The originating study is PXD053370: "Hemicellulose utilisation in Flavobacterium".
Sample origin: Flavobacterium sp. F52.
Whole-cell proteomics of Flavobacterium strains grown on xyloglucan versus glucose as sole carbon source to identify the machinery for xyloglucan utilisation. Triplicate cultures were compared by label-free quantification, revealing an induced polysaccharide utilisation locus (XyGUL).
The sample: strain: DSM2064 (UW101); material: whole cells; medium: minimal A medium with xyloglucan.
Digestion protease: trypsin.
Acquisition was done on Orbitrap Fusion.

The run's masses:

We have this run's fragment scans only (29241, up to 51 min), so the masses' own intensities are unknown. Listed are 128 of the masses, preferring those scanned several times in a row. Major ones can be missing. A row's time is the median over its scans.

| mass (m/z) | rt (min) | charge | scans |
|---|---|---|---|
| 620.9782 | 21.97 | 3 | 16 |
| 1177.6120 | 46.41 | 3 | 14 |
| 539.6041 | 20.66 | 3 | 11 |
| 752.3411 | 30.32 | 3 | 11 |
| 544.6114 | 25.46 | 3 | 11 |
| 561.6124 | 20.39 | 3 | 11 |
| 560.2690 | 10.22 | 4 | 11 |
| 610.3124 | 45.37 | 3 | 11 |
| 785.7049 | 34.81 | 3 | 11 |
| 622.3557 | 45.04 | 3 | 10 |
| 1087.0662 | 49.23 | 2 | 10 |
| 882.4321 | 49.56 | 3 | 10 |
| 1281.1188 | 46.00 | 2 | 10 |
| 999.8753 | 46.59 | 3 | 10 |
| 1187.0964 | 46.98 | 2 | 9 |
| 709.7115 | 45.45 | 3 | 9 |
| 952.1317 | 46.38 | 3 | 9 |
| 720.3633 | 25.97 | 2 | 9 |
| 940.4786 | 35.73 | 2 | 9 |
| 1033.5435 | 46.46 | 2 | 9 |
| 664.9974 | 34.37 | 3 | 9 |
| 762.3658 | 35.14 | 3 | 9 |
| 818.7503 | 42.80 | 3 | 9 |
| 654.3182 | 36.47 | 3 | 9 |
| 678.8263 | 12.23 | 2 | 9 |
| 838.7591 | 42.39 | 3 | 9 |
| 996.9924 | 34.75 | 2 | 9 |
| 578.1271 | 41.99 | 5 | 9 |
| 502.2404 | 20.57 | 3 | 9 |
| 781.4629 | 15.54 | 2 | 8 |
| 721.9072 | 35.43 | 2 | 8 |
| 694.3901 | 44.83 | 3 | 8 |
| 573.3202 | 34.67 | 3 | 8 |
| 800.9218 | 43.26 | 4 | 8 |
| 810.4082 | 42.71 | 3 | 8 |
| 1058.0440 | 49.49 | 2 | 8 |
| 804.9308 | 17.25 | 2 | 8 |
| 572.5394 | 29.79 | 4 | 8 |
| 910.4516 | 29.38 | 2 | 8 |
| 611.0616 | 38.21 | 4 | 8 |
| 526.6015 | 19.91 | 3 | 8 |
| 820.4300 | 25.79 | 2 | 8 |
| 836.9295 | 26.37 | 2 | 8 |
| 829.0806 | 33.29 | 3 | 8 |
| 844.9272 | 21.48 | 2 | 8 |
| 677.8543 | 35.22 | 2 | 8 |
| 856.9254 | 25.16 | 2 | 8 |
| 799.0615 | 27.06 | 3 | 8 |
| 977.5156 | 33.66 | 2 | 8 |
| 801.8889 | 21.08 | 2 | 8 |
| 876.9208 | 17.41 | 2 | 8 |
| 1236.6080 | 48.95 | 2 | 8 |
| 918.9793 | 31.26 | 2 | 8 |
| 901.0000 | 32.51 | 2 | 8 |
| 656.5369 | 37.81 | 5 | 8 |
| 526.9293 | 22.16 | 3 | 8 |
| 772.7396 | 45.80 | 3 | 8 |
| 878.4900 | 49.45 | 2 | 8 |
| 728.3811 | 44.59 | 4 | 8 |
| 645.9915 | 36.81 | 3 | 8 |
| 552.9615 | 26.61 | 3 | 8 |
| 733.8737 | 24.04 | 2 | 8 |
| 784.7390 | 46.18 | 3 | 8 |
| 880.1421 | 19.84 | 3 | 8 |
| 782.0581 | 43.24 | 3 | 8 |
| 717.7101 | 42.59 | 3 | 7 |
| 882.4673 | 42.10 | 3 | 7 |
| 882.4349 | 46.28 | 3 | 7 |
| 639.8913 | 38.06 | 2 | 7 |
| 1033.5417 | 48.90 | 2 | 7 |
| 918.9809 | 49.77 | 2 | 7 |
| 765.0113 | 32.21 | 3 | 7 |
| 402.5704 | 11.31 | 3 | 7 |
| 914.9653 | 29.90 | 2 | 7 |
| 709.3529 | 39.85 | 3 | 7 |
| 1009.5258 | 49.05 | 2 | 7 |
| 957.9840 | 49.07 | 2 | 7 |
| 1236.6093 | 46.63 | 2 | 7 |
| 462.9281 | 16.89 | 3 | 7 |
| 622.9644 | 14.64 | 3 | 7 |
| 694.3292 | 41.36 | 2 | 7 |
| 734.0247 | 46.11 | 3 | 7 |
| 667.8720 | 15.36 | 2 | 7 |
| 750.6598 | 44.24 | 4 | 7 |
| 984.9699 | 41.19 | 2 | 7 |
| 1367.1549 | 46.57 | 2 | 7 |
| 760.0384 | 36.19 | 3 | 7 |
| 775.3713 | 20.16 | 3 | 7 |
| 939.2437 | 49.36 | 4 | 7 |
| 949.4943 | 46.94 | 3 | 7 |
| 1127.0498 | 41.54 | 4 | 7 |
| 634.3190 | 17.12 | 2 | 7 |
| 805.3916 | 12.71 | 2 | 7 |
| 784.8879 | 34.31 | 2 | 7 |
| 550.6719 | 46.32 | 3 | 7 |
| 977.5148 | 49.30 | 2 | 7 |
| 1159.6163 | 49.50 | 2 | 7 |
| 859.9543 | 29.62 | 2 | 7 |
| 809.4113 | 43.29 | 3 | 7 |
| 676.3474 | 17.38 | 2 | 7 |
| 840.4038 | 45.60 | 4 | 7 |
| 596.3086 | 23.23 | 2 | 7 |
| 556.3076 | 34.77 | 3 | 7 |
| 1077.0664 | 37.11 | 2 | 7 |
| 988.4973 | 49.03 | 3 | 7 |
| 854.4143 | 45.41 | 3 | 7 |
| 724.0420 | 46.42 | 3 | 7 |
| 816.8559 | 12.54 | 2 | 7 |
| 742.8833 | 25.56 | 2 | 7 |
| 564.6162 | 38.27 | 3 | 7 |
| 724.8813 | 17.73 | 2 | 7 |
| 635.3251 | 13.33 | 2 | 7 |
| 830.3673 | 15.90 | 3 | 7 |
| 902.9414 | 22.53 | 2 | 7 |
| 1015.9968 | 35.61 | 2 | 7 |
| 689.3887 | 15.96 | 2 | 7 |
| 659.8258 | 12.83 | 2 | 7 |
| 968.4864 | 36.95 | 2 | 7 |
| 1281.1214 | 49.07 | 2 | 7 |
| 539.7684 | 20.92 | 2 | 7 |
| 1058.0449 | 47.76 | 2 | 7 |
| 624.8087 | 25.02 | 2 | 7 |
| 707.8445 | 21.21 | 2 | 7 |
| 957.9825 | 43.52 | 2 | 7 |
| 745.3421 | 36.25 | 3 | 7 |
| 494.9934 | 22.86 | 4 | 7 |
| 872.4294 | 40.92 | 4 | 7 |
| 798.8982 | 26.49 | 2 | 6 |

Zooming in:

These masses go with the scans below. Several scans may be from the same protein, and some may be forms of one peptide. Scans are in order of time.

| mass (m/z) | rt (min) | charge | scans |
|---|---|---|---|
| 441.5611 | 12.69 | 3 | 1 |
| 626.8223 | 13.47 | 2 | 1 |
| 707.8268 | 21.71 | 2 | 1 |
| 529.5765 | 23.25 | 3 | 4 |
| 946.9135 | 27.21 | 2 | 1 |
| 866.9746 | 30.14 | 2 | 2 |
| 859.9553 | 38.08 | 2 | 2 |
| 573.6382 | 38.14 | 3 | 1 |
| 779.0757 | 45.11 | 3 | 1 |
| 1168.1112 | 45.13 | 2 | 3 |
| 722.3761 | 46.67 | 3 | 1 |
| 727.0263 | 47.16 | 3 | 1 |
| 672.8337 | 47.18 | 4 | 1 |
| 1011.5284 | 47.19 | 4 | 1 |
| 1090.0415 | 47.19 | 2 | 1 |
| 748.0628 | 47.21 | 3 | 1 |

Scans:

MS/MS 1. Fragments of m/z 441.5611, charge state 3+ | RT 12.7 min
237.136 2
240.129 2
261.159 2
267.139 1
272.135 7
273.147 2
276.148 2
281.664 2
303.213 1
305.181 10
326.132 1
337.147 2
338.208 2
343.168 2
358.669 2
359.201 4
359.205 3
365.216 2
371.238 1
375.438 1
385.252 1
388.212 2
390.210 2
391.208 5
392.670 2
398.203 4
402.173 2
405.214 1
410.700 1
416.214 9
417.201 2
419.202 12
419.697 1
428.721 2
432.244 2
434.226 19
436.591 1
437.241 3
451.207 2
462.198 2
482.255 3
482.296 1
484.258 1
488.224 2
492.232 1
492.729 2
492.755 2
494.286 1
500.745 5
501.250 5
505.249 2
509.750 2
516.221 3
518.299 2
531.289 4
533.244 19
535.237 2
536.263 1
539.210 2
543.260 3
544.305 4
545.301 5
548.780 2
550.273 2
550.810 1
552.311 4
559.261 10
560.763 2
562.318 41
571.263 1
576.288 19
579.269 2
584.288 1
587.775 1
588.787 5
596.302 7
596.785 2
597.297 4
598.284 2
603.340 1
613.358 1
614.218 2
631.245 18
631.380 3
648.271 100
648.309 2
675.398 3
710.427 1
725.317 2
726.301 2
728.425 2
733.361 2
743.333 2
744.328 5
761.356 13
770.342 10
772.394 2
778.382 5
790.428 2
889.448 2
Peptide call: RDFNDIKETGK (secure, 99%)
Annotation:
b5 648.27
y5 562.32
y4 434.23
b4 533.24
b5-NH3 631.25
b6 761.36
b3 419.20
y3 305.18
y4-H2O 416.21
b2 272.14
b10++ 588.79
b6-NH3 744.33
b8-H2O++ isotope 501.25
a3 391.21
b8-H2O++ 500.75
y5-H2O 544.31
b4-NH3 516.22
y6 675.40
y7 790.43
y5++ 281.66
a6 733.36
b8++ 509.75
a4 505.25
y6++ 338.21
b3-NH3 402.17
y4-NH3 417.20
y5-NH3++ 273.15
b7 889.45

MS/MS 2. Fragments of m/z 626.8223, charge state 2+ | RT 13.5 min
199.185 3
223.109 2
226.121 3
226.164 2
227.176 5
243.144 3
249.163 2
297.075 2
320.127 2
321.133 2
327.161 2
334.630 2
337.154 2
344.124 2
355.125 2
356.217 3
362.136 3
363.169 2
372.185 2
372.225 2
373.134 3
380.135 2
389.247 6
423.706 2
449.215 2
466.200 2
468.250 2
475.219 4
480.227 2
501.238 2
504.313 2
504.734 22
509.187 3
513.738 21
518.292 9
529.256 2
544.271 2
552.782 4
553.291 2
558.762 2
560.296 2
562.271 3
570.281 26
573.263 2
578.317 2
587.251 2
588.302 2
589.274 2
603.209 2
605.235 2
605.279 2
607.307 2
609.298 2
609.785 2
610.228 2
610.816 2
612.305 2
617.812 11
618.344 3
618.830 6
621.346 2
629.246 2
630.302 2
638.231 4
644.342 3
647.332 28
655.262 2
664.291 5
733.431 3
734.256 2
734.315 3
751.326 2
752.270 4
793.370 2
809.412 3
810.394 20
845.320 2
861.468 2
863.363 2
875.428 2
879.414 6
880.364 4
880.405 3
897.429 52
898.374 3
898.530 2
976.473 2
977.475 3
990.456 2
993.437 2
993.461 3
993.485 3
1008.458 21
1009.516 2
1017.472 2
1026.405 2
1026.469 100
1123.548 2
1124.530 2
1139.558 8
Peptide call: LIESYEENKK (secure, 99%)
Protein: Helix-turn-helix domain-containing protein (SAMN02927916_0265, A0ABY0M5M3, Flavobacterium anhuiense)
Annotation:
y8 1026.47
y7 897.43
y5 647.33
y9++ 570.28
y8-H2O++ 504.73
y8++ 513.74
y8-H2O 1008.46
y6 810.39
prec-H2O++ 617.81
y4 518.29
y9 1139.56
y7-H2O 879.41
y3 389.25
b2 227.18
b3 356.22
y7-NH3 880.41
internal ESYE 509.19
internal NK 243.14
internal EEN 373.13
y3-NH3 372.23
y7++ 449.22
y6-NH3 793.37
internal EEN-H2O 355.13
y5-NH3 630.30
internal ENK 372.19
b5-H2O 588.30

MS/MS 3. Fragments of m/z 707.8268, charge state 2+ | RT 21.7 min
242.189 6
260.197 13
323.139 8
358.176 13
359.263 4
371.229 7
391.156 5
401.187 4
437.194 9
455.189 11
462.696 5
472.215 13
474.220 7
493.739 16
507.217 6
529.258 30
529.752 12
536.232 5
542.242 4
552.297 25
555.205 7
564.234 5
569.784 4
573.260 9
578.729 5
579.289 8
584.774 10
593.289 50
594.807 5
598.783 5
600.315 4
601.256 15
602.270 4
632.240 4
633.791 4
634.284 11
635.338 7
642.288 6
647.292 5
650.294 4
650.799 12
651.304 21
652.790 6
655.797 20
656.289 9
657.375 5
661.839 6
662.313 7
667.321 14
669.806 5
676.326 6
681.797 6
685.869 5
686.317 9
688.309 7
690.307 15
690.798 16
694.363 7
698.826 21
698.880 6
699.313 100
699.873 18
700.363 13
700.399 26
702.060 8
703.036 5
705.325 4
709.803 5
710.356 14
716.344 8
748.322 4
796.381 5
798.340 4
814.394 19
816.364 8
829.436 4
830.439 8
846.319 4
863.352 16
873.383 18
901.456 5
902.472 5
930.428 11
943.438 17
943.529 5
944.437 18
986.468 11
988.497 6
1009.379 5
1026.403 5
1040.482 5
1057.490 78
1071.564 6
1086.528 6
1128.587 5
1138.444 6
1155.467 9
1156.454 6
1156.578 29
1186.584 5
Peptide call: NDKNEFDYEIK (secure, 99%)
Annotation:
prec-NH3++ 699.31
y8 1057.49
y9++ 593.29
y4 552.30
prec-H2O++ 698.83
y6 814.39
y7 isotope 944.44
y7 943.44
b7 863.35
b5 601.26
y5 667.32
b4 472.22
y2 260.20
b3 358.18
y10++ 650.80
b4-NH3 455.19
y9-NH3++ 584.77
b9 1155.47
a5 573.26
internal EFDY 555.21
y3-H2O 371.23
y10-NH3++ 642.29
b9-NH3 1138.44
b8 1026.40
b8-NH3 1009.38
y6-H2O 796.38
b7-NH3 846.32
b6 748.32
y5-NH3 650.29
Likely also present: RIEC(+57.02)EQGLAVIK, 2+, precursor 708.38. Ions: y3 359.26, b5 688.31, b6 816.36, b7 873.38, b8 986.47, b10 1156.58

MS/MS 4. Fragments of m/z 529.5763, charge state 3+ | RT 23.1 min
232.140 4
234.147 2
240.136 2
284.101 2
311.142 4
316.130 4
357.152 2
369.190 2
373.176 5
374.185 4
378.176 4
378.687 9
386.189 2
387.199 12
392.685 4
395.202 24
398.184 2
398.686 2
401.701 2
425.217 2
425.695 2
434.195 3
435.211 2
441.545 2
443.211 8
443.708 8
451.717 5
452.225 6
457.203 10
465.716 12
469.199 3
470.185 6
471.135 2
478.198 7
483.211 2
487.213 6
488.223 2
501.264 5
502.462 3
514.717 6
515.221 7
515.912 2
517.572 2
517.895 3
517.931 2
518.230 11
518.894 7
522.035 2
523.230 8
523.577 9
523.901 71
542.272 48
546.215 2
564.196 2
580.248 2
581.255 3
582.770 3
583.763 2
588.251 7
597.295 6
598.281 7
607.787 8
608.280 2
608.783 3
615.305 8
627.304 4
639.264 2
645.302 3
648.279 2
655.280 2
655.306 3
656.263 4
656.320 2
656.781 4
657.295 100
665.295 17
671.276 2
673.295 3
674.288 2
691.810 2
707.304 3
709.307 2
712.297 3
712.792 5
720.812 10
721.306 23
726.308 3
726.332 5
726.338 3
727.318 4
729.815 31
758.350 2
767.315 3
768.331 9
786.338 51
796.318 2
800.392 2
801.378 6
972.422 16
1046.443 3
Peptide call: KEDKNWEDFYGR (secure, 99%)
Annotation:
y5 657.30
prec-NH3+++ 523.90
y6 786.34
y4 542.27
y11++ 729.82
y3 395.20
y11-NH3++ 721.31
y10++ 665.30
y7 972.42
b7++ 465.72
b7-NH3++ 457.20
y11-H2O++ 720.81
y6-H2O 768.33
prec-H2O+++ 523.58
b8++ 523.23
b5 615.31
y9++ 607.79
b8-NH3++ isotope 515.22
b9-NH3++ 588.25
b5-NH3 598.28
y7-NH3++ 478.20
b6 801.38
b8-NH3++ 514.72
b5-H2O 597.30
internal EDKN 487.21
b3 373.18
b4 501.26
y10-NH3++ 656.78
b6-NH3++ 392.69
y2 232.14
internal WE 316.13
y3-NH3 378.18
b2-H2O 240.14

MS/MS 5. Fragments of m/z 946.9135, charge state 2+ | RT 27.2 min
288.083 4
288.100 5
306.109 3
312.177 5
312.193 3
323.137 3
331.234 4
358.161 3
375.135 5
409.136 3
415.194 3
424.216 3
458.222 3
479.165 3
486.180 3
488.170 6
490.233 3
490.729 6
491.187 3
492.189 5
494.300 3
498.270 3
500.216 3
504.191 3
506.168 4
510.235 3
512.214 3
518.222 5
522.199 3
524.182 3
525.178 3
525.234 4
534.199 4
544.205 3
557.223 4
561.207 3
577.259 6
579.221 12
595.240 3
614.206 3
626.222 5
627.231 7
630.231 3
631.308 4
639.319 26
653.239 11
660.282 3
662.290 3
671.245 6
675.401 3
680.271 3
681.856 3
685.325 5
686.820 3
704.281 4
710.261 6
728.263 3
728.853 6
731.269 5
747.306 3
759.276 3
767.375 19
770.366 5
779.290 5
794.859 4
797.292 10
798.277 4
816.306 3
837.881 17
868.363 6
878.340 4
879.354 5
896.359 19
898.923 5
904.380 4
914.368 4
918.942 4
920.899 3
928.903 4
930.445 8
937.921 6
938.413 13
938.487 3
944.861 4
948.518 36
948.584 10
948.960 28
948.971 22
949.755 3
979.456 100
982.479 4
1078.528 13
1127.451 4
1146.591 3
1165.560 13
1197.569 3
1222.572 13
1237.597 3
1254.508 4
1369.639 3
Peptide call: SMSMSFGSVPDQPETHR (secure, 99%)
Annotation:
y8 979.46
y5 639.32
y6 767.38
b9-H2O 896.36
y15++ 837.88
y9 1078.53
prec-NH3++ 938.41
y10 1165.56
y11 1222.57
b6-H2O 653.24
b8-H2O 797.29
b6 671.25
prec-H2O++ 937.92
y13++ 728.85
b7-H2O 710.26
y12++ 685.33
b3-H2O 288.10
y2 312.18
b5-H2O 506.17
b12 1254.51
y4-NH3 525.23
b9 914.37
y8++ 490.23
b3 306.11
y12 1369.64
b5 524.18
b7 728.26

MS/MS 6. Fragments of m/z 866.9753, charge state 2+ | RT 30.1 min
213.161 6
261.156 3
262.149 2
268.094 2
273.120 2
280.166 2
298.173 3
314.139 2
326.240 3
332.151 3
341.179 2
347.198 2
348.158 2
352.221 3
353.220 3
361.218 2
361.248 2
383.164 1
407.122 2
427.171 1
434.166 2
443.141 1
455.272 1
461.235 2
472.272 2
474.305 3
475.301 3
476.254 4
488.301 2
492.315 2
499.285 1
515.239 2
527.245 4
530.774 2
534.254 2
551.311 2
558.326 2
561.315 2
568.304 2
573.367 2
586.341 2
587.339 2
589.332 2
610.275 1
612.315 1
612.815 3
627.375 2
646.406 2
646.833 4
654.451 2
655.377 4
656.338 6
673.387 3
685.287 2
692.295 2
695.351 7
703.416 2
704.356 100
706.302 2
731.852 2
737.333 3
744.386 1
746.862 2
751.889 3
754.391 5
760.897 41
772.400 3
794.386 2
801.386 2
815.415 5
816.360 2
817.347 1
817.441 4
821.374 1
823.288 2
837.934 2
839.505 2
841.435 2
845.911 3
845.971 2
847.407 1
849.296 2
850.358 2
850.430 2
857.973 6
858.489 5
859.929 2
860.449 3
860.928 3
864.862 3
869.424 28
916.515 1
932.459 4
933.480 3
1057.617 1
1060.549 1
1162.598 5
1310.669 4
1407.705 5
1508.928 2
Peptide call: VILPSYKDDEVIVSR (secure, 99%)
Protein: Sensory transduction protein LytR (lytR_2, A0AAC9GIX2, Flavobacterium anhuiense)
Annotation:
y12++ 704.36
y13++ 760.90
y12-H2O++ 695.35
b2 213.16
prec-H2O++ 857.97
y12 1407.71
y8 932.46
y11 1310.67
y11-H2O++ 646.83
b6-H2O 655.38
y7 817.44
internal LPS 298.17
y13-H2O++ 751.89
b3 326.24
y4 474.31
b6 673.39
y3 361.22
internal LPSY 461.24
b5-H2O 492.32
internal LPS-H2O 280.17
y2 262.15
internal PSYKDD 706.30
y5 573.37
b8 916.52
y10++ 612.32
y9 1060.55

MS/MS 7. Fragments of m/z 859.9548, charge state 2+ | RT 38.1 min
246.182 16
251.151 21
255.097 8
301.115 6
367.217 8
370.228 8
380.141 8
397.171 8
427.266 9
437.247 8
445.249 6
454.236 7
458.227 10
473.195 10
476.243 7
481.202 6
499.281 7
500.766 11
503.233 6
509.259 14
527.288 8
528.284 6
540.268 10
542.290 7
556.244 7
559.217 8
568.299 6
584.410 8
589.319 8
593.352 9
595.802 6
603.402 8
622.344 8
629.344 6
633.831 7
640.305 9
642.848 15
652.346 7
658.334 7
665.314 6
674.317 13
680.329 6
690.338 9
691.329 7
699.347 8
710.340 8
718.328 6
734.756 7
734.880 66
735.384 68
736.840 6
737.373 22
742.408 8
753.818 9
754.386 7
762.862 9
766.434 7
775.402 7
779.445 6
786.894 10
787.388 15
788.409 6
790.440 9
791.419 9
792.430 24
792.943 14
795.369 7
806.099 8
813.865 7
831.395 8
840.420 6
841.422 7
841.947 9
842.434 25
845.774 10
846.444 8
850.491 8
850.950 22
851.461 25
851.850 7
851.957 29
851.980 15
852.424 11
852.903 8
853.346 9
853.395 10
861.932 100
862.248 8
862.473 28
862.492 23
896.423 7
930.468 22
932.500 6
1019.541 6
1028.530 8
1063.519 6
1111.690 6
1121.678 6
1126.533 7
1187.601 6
Peptide call: HLHDNTLVSILDDVK (secure, 99%)
Protein: Phosphohexomutase (NU08_4374, A0A444VSL6, Flavobacterium anhuiense)
Annotation:
y13++ isotope 735.38
y13++ 734.88
b8 930.47
b13++ 737.37
prec-H2O++ 850.95
b2 251.15
y2 246.18
b9++ 509.26
b14++ 786.89
y4-H2O 458.23
y14++ 791.42
b7 831.40
b11++ 622.34
y5 589.32
y4 476.24
b6 718.33
b4 503.23

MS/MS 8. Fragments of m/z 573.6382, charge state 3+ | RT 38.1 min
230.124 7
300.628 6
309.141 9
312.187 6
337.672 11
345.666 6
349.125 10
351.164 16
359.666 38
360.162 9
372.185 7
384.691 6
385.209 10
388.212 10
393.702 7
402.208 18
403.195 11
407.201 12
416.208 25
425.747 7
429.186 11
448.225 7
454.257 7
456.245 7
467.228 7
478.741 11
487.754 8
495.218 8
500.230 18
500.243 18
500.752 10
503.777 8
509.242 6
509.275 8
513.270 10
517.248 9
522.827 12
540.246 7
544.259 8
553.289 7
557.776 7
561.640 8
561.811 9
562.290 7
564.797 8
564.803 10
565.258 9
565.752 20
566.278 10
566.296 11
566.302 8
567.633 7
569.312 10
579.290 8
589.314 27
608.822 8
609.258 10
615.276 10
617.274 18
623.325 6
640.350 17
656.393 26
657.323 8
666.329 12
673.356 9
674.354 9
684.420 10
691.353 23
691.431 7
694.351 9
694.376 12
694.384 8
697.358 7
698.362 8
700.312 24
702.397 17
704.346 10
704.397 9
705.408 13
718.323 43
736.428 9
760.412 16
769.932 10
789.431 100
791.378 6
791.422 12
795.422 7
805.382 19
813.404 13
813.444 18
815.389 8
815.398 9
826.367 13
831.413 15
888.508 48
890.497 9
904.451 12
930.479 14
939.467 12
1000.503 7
The same neutral mass as scan 7, in a different charge state and at about the same time. Shared peaks include that scan's b6, b7, b8, y5 and y14++.
Peptide call: HLHDNTLVSILDDVK (secure, 99%)
Protein: Phosphohexomutase (NU08_4374, A0A444VSL6, Flavobacterium anhuiense)
Annotation:
y7 789.43
y8 888.51
b6 718.32
b6++ 359.67
y5 589.31
b7++ 416.21
b6-H2O 700.31
b5 617.27
y6 702.40
b7 831.41
b8 930.48
b7-H2O 813.40
y14++ 791.42
b7-H2O++ 407.20
b9-NH3++ 500.75
b3 388.21
b5++ 309.14
prec-H2O+++ 567.63
b9-NH3 1000.50
b5-NH3++ 300.63

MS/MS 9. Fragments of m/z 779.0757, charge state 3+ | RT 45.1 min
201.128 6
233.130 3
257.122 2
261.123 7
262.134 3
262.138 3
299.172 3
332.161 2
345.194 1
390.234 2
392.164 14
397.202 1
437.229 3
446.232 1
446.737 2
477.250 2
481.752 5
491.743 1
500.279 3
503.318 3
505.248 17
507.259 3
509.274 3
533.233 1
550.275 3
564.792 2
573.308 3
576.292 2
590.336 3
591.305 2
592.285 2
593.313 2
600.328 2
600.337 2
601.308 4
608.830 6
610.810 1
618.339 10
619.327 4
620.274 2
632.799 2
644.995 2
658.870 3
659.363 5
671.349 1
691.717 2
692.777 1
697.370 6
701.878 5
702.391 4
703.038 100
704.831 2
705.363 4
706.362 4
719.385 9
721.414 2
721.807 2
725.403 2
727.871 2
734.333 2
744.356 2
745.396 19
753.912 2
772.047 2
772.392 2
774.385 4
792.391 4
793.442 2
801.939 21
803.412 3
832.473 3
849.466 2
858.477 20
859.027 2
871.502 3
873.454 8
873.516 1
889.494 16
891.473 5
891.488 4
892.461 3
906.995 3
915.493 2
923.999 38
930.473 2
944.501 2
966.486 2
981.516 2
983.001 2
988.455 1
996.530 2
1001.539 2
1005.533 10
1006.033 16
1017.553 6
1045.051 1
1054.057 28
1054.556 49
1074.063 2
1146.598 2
Peptide call: DIPYMLISSVAQQGLTDLKDK (secure, 99%)
Annotation:
y19+++ 703.04
y19++ isotope 1054.56
y17++ 924.00
y19++ 1054.06
y15++ 801.94
y16++ 858.48
y14++ 745.40
internal IPYM 505.25
y18++ isotope 1006.03
y8 889.49
internal PYM 392.16
y18++ 1005.53
y5 618.34
y6 719.39
y11++ 608.83
y9 1017.55
y13++ 701.88
internal PYMLIS 705.36
y5-NH3 601.31
y9++ 509.27
y10++ 573.31
y7 832.47
y2 262.14
y9-H2O++ 500.28
y4 503.32
internal VAQ 299.17
y3 390.23
y10-NH3++ 564.79
y17-NH3++ 915.49
b5 620.27
y16-H2O++ 849.47
y18-H2O++ 996.53
y5-H2O 600.34
y19-H2O++ 1045.05

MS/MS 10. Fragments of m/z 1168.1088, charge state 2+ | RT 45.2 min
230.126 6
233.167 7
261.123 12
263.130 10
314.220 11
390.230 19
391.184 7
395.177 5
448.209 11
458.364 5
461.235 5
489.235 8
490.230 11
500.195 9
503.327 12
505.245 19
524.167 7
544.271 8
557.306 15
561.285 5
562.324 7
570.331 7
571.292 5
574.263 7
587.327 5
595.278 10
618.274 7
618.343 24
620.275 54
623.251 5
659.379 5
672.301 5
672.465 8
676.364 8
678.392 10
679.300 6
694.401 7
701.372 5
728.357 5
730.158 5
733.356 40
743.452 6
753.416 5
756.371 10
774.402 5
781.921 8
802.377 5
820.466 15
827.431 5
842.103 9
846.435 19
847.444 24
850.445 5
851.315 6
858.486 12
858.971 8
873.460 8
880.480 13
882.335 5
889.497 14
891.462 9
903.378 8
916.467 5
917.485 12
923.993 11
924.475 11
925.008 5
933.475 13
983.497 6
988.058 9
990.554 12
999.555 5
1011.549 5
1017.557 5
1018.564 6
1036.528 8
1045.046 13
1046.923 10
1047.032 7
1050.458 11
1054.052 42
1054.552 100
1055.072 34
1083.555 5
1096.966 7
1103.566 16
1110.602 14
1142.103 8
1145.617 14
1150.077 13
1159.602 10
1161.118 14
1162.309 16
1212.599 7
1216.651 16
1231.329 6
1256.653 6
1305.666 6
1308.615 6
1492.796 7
The same neutral mass as scan 9, in a different charge state and at about the same time. Shared peaks include that scan's y3, y4, y5, y8, y9, y16++, y17++ and y19++.
Peptide call: DIPYMLISSVAQQGLTDLKDK (secure, 99%)
Annotation:
y19++ isotope 1054.55
b5 620.28
y19++ 1054.05
b6 733.36
y5 618.34
b7 846.44
y3 390.23
internal IPYM 505.25
y11 1216.65
y8 889.50
y20++ 1110.60
y10 1145.62
b8 933.48
y19-H2O++ 1045.05
y16++ 858.49
y4 503.33
y17++ 923.99
prec-NH3++ 1159.60
b4 489.24
y9 isotope 1018.56
y9-H2O 999.56
y9 1017.56
y6-H2O 701.37
a4 461.24

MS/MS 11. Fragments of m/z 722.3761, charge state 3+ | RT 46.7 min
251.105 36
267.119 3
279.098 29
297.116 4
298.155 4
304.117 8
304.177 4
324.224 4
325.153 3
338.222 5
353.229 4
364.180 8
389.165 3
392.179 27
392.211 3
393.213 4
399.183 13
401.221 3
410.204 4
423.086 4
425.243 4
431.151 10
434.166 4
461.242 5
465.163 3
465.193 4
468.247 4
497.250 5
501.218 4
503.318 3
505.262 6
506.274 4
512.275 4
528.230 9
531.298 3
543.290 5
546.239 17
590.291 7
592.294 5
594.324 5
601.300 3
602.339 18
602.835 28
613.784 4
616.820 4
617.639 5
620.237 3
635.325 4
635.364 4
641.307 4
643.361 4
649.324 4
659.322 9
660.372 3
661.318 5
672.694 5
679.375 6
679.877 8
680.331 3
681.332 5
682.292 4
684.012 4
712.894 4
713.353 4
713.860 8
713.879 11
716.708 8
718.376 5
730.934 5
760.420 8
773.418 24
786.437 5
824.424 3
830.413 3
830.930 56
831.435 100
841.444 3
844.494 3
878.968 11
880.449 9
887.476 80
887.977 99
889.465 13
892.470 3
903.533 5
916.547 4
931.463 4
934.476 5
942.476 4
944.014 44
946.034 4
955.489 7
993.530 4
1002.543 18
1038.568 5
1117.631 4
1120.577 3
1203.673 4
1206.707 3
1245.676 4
Peptide call: DYLIDSTLEILEQELDKK (secure, 99%)
Protein: Sensory transduction protein LytR (lytR_2, A0AAC9GIX2, Flavobacterium anhuiense)
Annotation:
y14++ isotope 831.44
y15++ isotope 887.98
y15++ 887.48
y14++ 830.93
y16++ 944.01
a2 251.11
b2 279.10
b3 392.18
y13++ 773.42
y8 1002.54
y7 889.47
y15-NH3++ 878.97
y11++ isotope 679.88
prec-NH3+++ 716.71
a3 364.18
y6 760.42
b4 505.26
y11++ 679.38
y4 503.32

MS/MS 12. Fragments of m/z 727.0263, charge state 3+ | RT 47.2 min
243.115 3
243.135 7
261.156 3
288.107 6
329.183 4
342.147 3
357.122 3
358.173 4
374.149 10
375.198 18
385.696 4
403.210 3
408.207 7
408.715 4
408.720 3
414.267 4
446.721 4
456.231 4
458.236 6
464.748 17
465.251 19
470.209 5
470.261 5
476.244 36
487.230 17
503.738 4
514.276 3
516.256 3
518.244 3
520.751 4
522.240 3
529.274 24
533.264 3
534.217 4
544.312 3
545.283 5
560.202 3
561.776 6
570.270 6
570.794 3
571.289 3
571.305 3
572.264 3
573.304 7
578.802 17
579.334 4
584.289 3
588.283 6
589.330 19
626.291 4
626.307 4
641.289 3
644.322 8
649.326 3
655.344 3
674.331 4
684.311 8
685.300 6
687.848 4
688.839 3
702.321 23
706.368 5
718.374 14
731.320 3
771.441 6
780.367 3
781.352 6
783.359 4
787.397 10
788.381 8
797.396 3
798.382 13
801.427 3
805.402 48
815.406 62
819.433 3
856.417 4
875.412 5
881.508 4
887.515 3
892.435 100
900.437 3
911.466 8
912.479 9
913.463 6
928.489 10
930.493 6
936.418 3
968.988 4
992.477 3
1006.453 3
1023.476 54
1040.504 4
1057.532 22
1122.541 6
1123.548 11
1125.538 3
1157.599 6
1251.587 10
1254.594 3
Peptide call: NQMLTNLLEVMSSELTNNK (secure, 99%)
Annotation:
y8 892.44
b7 815.41
y9 1023.48
y7 805.40
y4 476.24
b6 702.32
b9 1057.53
y5 589.33
y3 375.20
b4 487.23
y6 718.37
b7-NH3 798.38
y11 1251.59
b8 928.49
y7-H2O 787.40
b3 374.15
y7-NH3 788.38
b6-H2O 684.31
b8-NH3 911.47
internal LE 243.14
b6-NH3 685.30
y4-H2O 458.24
y10 1122.54
y10++ 561.78
b5-H2O 570.27
b5 588.28
b4-NH3 470.21
internal NLLE 470.26
y8-NH3 875.41
y17++ 968.99
y3-NH3 358.17
y11++ 626.29
internal LTN 329.18
b9-NH3 1040.50
y8++ 446.72
y12-NH3++ 674.33
y2 261.16
y7++ 403.21
b7-H2O 797.40
y9-NH3 1006.45
b3-NH3 357.12

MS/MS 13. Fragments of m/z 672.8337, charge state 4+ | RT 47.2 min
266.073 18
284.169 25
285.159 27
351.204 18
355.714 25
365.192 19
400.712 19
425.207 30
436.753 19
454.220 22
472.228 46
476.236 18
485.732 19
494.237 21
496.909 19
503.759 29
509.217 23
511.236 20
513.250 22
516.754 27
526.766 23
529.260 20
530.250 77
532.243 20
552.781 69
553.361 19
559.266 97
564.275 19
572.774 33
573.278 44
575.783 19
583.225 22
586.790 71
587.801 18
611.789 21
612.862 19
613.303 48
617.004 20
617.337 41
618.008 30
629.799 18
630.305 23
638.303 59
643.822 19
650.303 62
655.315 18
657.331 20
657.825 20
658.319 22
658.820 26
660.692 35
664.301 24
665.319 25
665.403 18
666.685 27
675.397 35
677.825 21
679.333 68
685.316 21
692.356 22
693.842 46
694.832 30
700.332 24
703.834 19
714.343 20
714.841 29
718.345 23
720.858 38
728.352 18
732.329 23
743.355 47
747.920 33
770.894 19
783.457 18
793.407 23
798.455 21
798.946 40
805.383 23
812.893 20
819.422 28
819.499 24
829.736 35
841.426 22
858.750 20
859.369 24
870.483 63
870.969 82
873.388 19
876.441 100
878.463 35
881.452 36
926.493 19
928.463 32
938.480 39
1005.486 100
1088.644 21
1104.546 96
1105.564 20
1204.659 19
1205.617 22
Peptide call: VSSFQHLEMLANQVVEGFISGMHK (secure, 99%)
Protein: DUF58 multi-domain protein (NU08_0946, A0A444W2S3, Flavobacterium anhuiense)
Annotation:
y8 876.44
y9 1005.49
y5 559.27
y10 1104.55
b9++ 530.25
b10++ 586.79
y10++ 552.78
b12++ 679.33
b11-H2O++ 613.30
b13++ 743.36
y4 472.23
b8 928.46
y13-NH3++ 714.84
y7 819.42
y2 284.17
y9-H2O++ 494.24
internal HLEM 511.24
b5-NH3 532.24
y12-H2O++ 657.33
y12-NH3++ 657.83
y6-NH3 655.32

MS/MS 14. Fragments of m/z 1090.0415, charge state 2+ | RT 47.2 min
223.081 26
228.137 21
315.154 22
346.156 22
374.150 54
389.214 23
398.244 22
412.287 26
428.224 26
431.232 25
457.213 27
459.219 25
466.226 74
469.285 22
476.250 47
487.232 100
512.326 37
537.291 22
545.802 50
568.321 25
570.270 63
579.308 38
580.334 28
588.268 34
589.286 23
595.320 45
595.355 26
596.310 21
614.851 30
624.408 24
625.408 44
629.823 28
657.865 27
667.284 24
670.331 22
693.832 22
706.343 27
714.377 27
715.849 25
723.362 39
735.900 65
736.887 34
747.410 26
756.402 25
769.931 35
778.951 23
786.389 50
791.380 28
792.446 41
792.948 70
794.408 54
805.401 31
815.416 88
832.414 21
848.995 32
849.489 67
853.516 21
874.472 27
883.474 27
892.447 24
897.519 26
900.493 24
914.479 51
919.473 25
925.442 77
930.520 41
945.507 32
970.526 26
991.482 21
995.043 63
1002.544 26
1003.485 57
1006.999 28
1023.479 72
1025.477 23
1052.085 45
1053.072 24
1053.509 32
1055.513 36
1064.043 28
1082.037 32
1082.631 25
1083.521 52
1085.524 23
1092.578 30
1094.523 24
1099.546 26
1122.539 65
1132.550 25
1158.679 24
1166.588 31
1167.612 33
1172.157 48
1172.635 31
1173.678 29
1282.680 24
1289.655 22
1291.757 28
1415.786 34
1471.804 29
The same neutral mass as scan 12, at another charge and at about the same time. Shared peaks include that scan's b3, b4, b7, y4, y7, y8, y9 and y10.
Peptide call: NQMLTNLLEVMSSELTNNK (probable, 90%)
Annotation:
b4 487.23
b7 815.42
y9 1023.48
y10 1122.54
b5-H2O 570.27
b3 374.15
y4 476.25
y7 805.40
y4-NH3 459.22
y8 892.45
a3 346.16
Likely also present: VLPIAVHGDAAIAGQGILYEIIQMAQLDGYK, 3+, precursor 1089.92. Ions: y7 794.41, y8 925.44, y9 1053.51, y10 1166.59

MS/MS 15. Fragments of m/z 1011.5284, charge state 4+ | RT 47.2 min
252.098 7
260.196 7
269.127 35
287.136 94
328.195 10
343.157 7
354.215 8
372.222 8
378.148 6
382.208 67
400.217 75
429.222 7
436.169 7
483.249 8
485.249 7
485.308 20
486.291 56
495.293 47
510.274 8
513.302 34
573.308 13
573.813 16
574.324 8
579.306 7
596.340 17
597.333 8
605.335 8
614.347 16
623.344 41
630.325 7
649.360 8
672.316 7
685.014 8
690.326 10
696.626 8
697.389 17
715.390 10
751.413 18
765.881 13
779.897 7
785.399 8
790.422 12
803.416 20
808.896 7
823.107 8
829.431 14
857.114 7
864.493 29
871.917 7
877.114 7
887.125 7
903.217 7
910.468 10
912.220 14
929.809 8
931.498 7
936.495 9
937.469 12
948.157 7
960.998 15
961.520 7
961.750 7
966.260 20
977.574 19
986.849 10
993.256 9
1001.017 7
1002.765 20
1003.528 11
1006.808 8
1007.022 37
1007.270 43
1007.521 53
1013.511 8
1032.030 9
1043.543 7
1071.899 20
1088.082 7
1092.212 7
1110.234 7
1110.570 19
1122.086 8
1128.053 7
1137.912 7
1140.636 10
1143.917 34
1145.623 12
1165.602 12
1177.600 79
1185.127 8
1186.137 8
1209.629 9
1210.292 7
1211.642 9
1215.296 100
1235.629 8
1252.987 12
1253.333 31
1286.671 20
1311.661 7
Peptide call: GQTIITTDGTTLLGADDKAGITEIVSAMEYLIQHPEIK (probable, 90%)
Protein: Peptidase T (pepT, A0ABY0LKM9, Flavobacterium anhuiense)
Annotation:
y34+++ 1215.30
b3 287.14
y33+++ 1177.60
b4 400.22
b4-H2O 382.21
y4 486.29
prec-NH3++++ isotope 1007.52
b5-H2O 495.29
prec-NH3++++ 1007.27
y5 623.34
prec-H2O++++ 1007.02
b3-H2O 269.13
b5 513.30
y32+++ 1143.92
y7 864.49
b26++ 1286.67
a5 485.31
y30+++ 1071.90
y8 977.57
y31+++ isotope 1110.57
y6 751.41
b7-H2O 697.39
b6-H2O 596.34
b6 614.35
y14++ 829.43
y35+++ 1252.99
b7 715.39
y9 1140.64
a4 372.22
b21-NH3++ 1013.51
y5-H2O 605.34
y17++ 1001.02
y13++ 779.90
y2 260.20
y31+++ 1110.23

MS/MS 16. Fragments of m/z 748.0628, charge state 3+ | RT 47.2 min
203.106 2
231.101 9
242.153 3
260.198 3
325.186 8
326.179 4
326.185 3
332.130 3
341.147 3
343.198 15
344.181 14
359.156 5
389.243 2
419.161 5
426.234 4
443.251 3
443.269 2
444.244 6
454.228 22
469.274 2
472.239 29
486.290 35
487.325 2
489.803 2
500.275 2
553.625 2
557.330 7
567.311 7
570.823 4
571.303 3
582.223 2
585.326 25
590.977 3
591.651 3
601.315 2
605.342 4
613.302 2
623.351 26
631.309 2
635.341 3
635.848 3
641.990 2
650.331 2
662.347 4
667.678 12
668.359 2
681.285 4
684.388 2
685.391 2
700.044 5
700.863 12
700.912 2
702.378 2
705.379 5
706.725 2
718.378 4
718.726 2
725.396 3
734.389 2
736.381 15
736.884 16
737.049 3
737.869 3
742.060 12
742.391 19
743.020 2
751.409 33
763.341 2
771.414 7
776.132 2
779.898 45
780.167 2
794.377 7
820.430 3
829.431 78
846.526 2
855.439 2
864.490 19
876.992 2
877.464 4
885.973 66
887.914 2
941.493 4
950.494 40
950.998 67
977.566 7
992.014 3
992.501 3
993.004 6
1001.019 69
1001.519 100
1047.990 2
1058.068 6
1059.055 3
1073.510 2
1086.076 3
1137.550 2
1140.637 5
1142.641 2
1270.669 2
Against scan 15, the neutral mass is about 1800.92 Da lighter. Shared peaks include scan 15's y5, y6, y7, y8, y9, y13++, y14++ and y17++.
Peptide call: AGITEIVSAMEYLIQHPEIK (secure, 99%)
Protein: Peptidase T (pepT, A0ABY0LKM9, Flavobacterium anhuiense)
Annotation:
y17++ isotope 1001.52
y14++ 829.43
y17++ 1001.02
y16++ isotope 951.00
y15++ 885.97
y13++ 779.90
y16++ 950.49
y4 486.29
y6 751.41
b5 472.24
y5 623.35
b6 585.33
b5-H2O 454.23
y7 864.49
prec-NH3+++ 742.39
y12++ isotope 736.88
b4 343.20
y12++ 736.38
internal ITE 344.18
y11++ 700.86
y17+++ 667.68
prec-H2O+++ 742.06
b4-H2O 325.19
b6-H2O 567.31
y8 977.57
a6 557.33
b8 771.41
a5 444.24
y17-NH3++ isotope 993.00
internal SAME 419.16
y18+++ 705.38
y9 1140.64
y16-H2O++ 941.49
y9++ 570.82
y5-H2O 605.34
y15-NH3++ 877.46
b3 242.15
internal TEIV 443.25
y17-NH3++ 992.50
y10++ isotope 635.85
y19++ 1086.08
y10++ 635.34
y2 260.20
y14-H2O++ 820.43
y6-NH3 734.39
b7 684.39
y3 389.24

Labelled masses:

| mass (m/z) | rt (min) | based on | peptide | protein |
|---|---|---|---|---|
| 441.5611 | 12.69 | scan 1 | RDFNDIKETGK | - |
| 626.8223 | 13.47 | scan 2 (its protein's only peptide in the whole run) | LIESYEENKK | Helix-turn-helix domain-containing protein (A0ABY0M5M3) (rests on one peptide) |
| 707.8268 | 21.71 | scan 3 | NDKNEFDYEIK | - |
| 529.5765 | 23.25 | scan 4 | KEDKNWEDFYGR | - |
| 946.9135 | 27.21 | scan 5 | SMSMSFGSVPDQPETHR | - |
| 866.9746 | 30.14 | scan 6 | VILPSYKDDEVIVSR | Sensory transduction protein LytR (A0AAC9GIX2) |
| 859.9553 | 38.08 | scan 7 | HLHDNTLVSILDDVK | Phosphohexomutase (A0A444VSL6) |
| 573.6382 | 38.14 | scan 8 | HLHDNTLVSILDDVK | Phosphohexomutase (A0A444VSL6) |
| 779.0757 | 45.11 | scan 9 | DIPYMLISSVAQQGLTDLKDK | - |
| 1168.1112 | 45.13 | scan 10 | DIPYMLISSVAQQGLTDLKDK | - |
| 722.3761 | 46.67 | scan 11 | DYLIDSTLEILEQELDKK | Sensory transduction protein LytR (A0AAC9GIX2) |
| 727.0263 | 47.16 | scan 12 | NQMLTNLLEVMSSELTNNK | - |
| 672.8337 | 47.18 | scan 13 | VSSFQHLEMLANQVVEGFISGMHK | DUF58 multi-domain protein (A0A444W2S3) |
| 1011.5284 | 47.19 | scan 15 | GQTIITTDGTTLLGADDKAGITEIVSAMEYLIQHPEIK | pepT |
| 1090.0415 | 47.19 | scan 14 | NQMLTNLLEVMSSELTNNK | - |
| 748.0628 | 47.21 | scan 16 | AGITEIVSAMEYLIQHPEIK | pepT |

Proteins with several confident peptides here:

- Scans 6 and 11: 2 peptides of Sensory transduction protein LytR (lytR_2, A0AAC9GIX2, Flavobacterium anhuiense). These scans cover residues 184-201 and 230-244 of its 255 residues.
- Scans 15 and 16: 2 peptides of Peptidase T (pepT, A0ABY0LKM9, Flavobacterium anhuiense). These scans cover residues 126-163 of its 425 residues.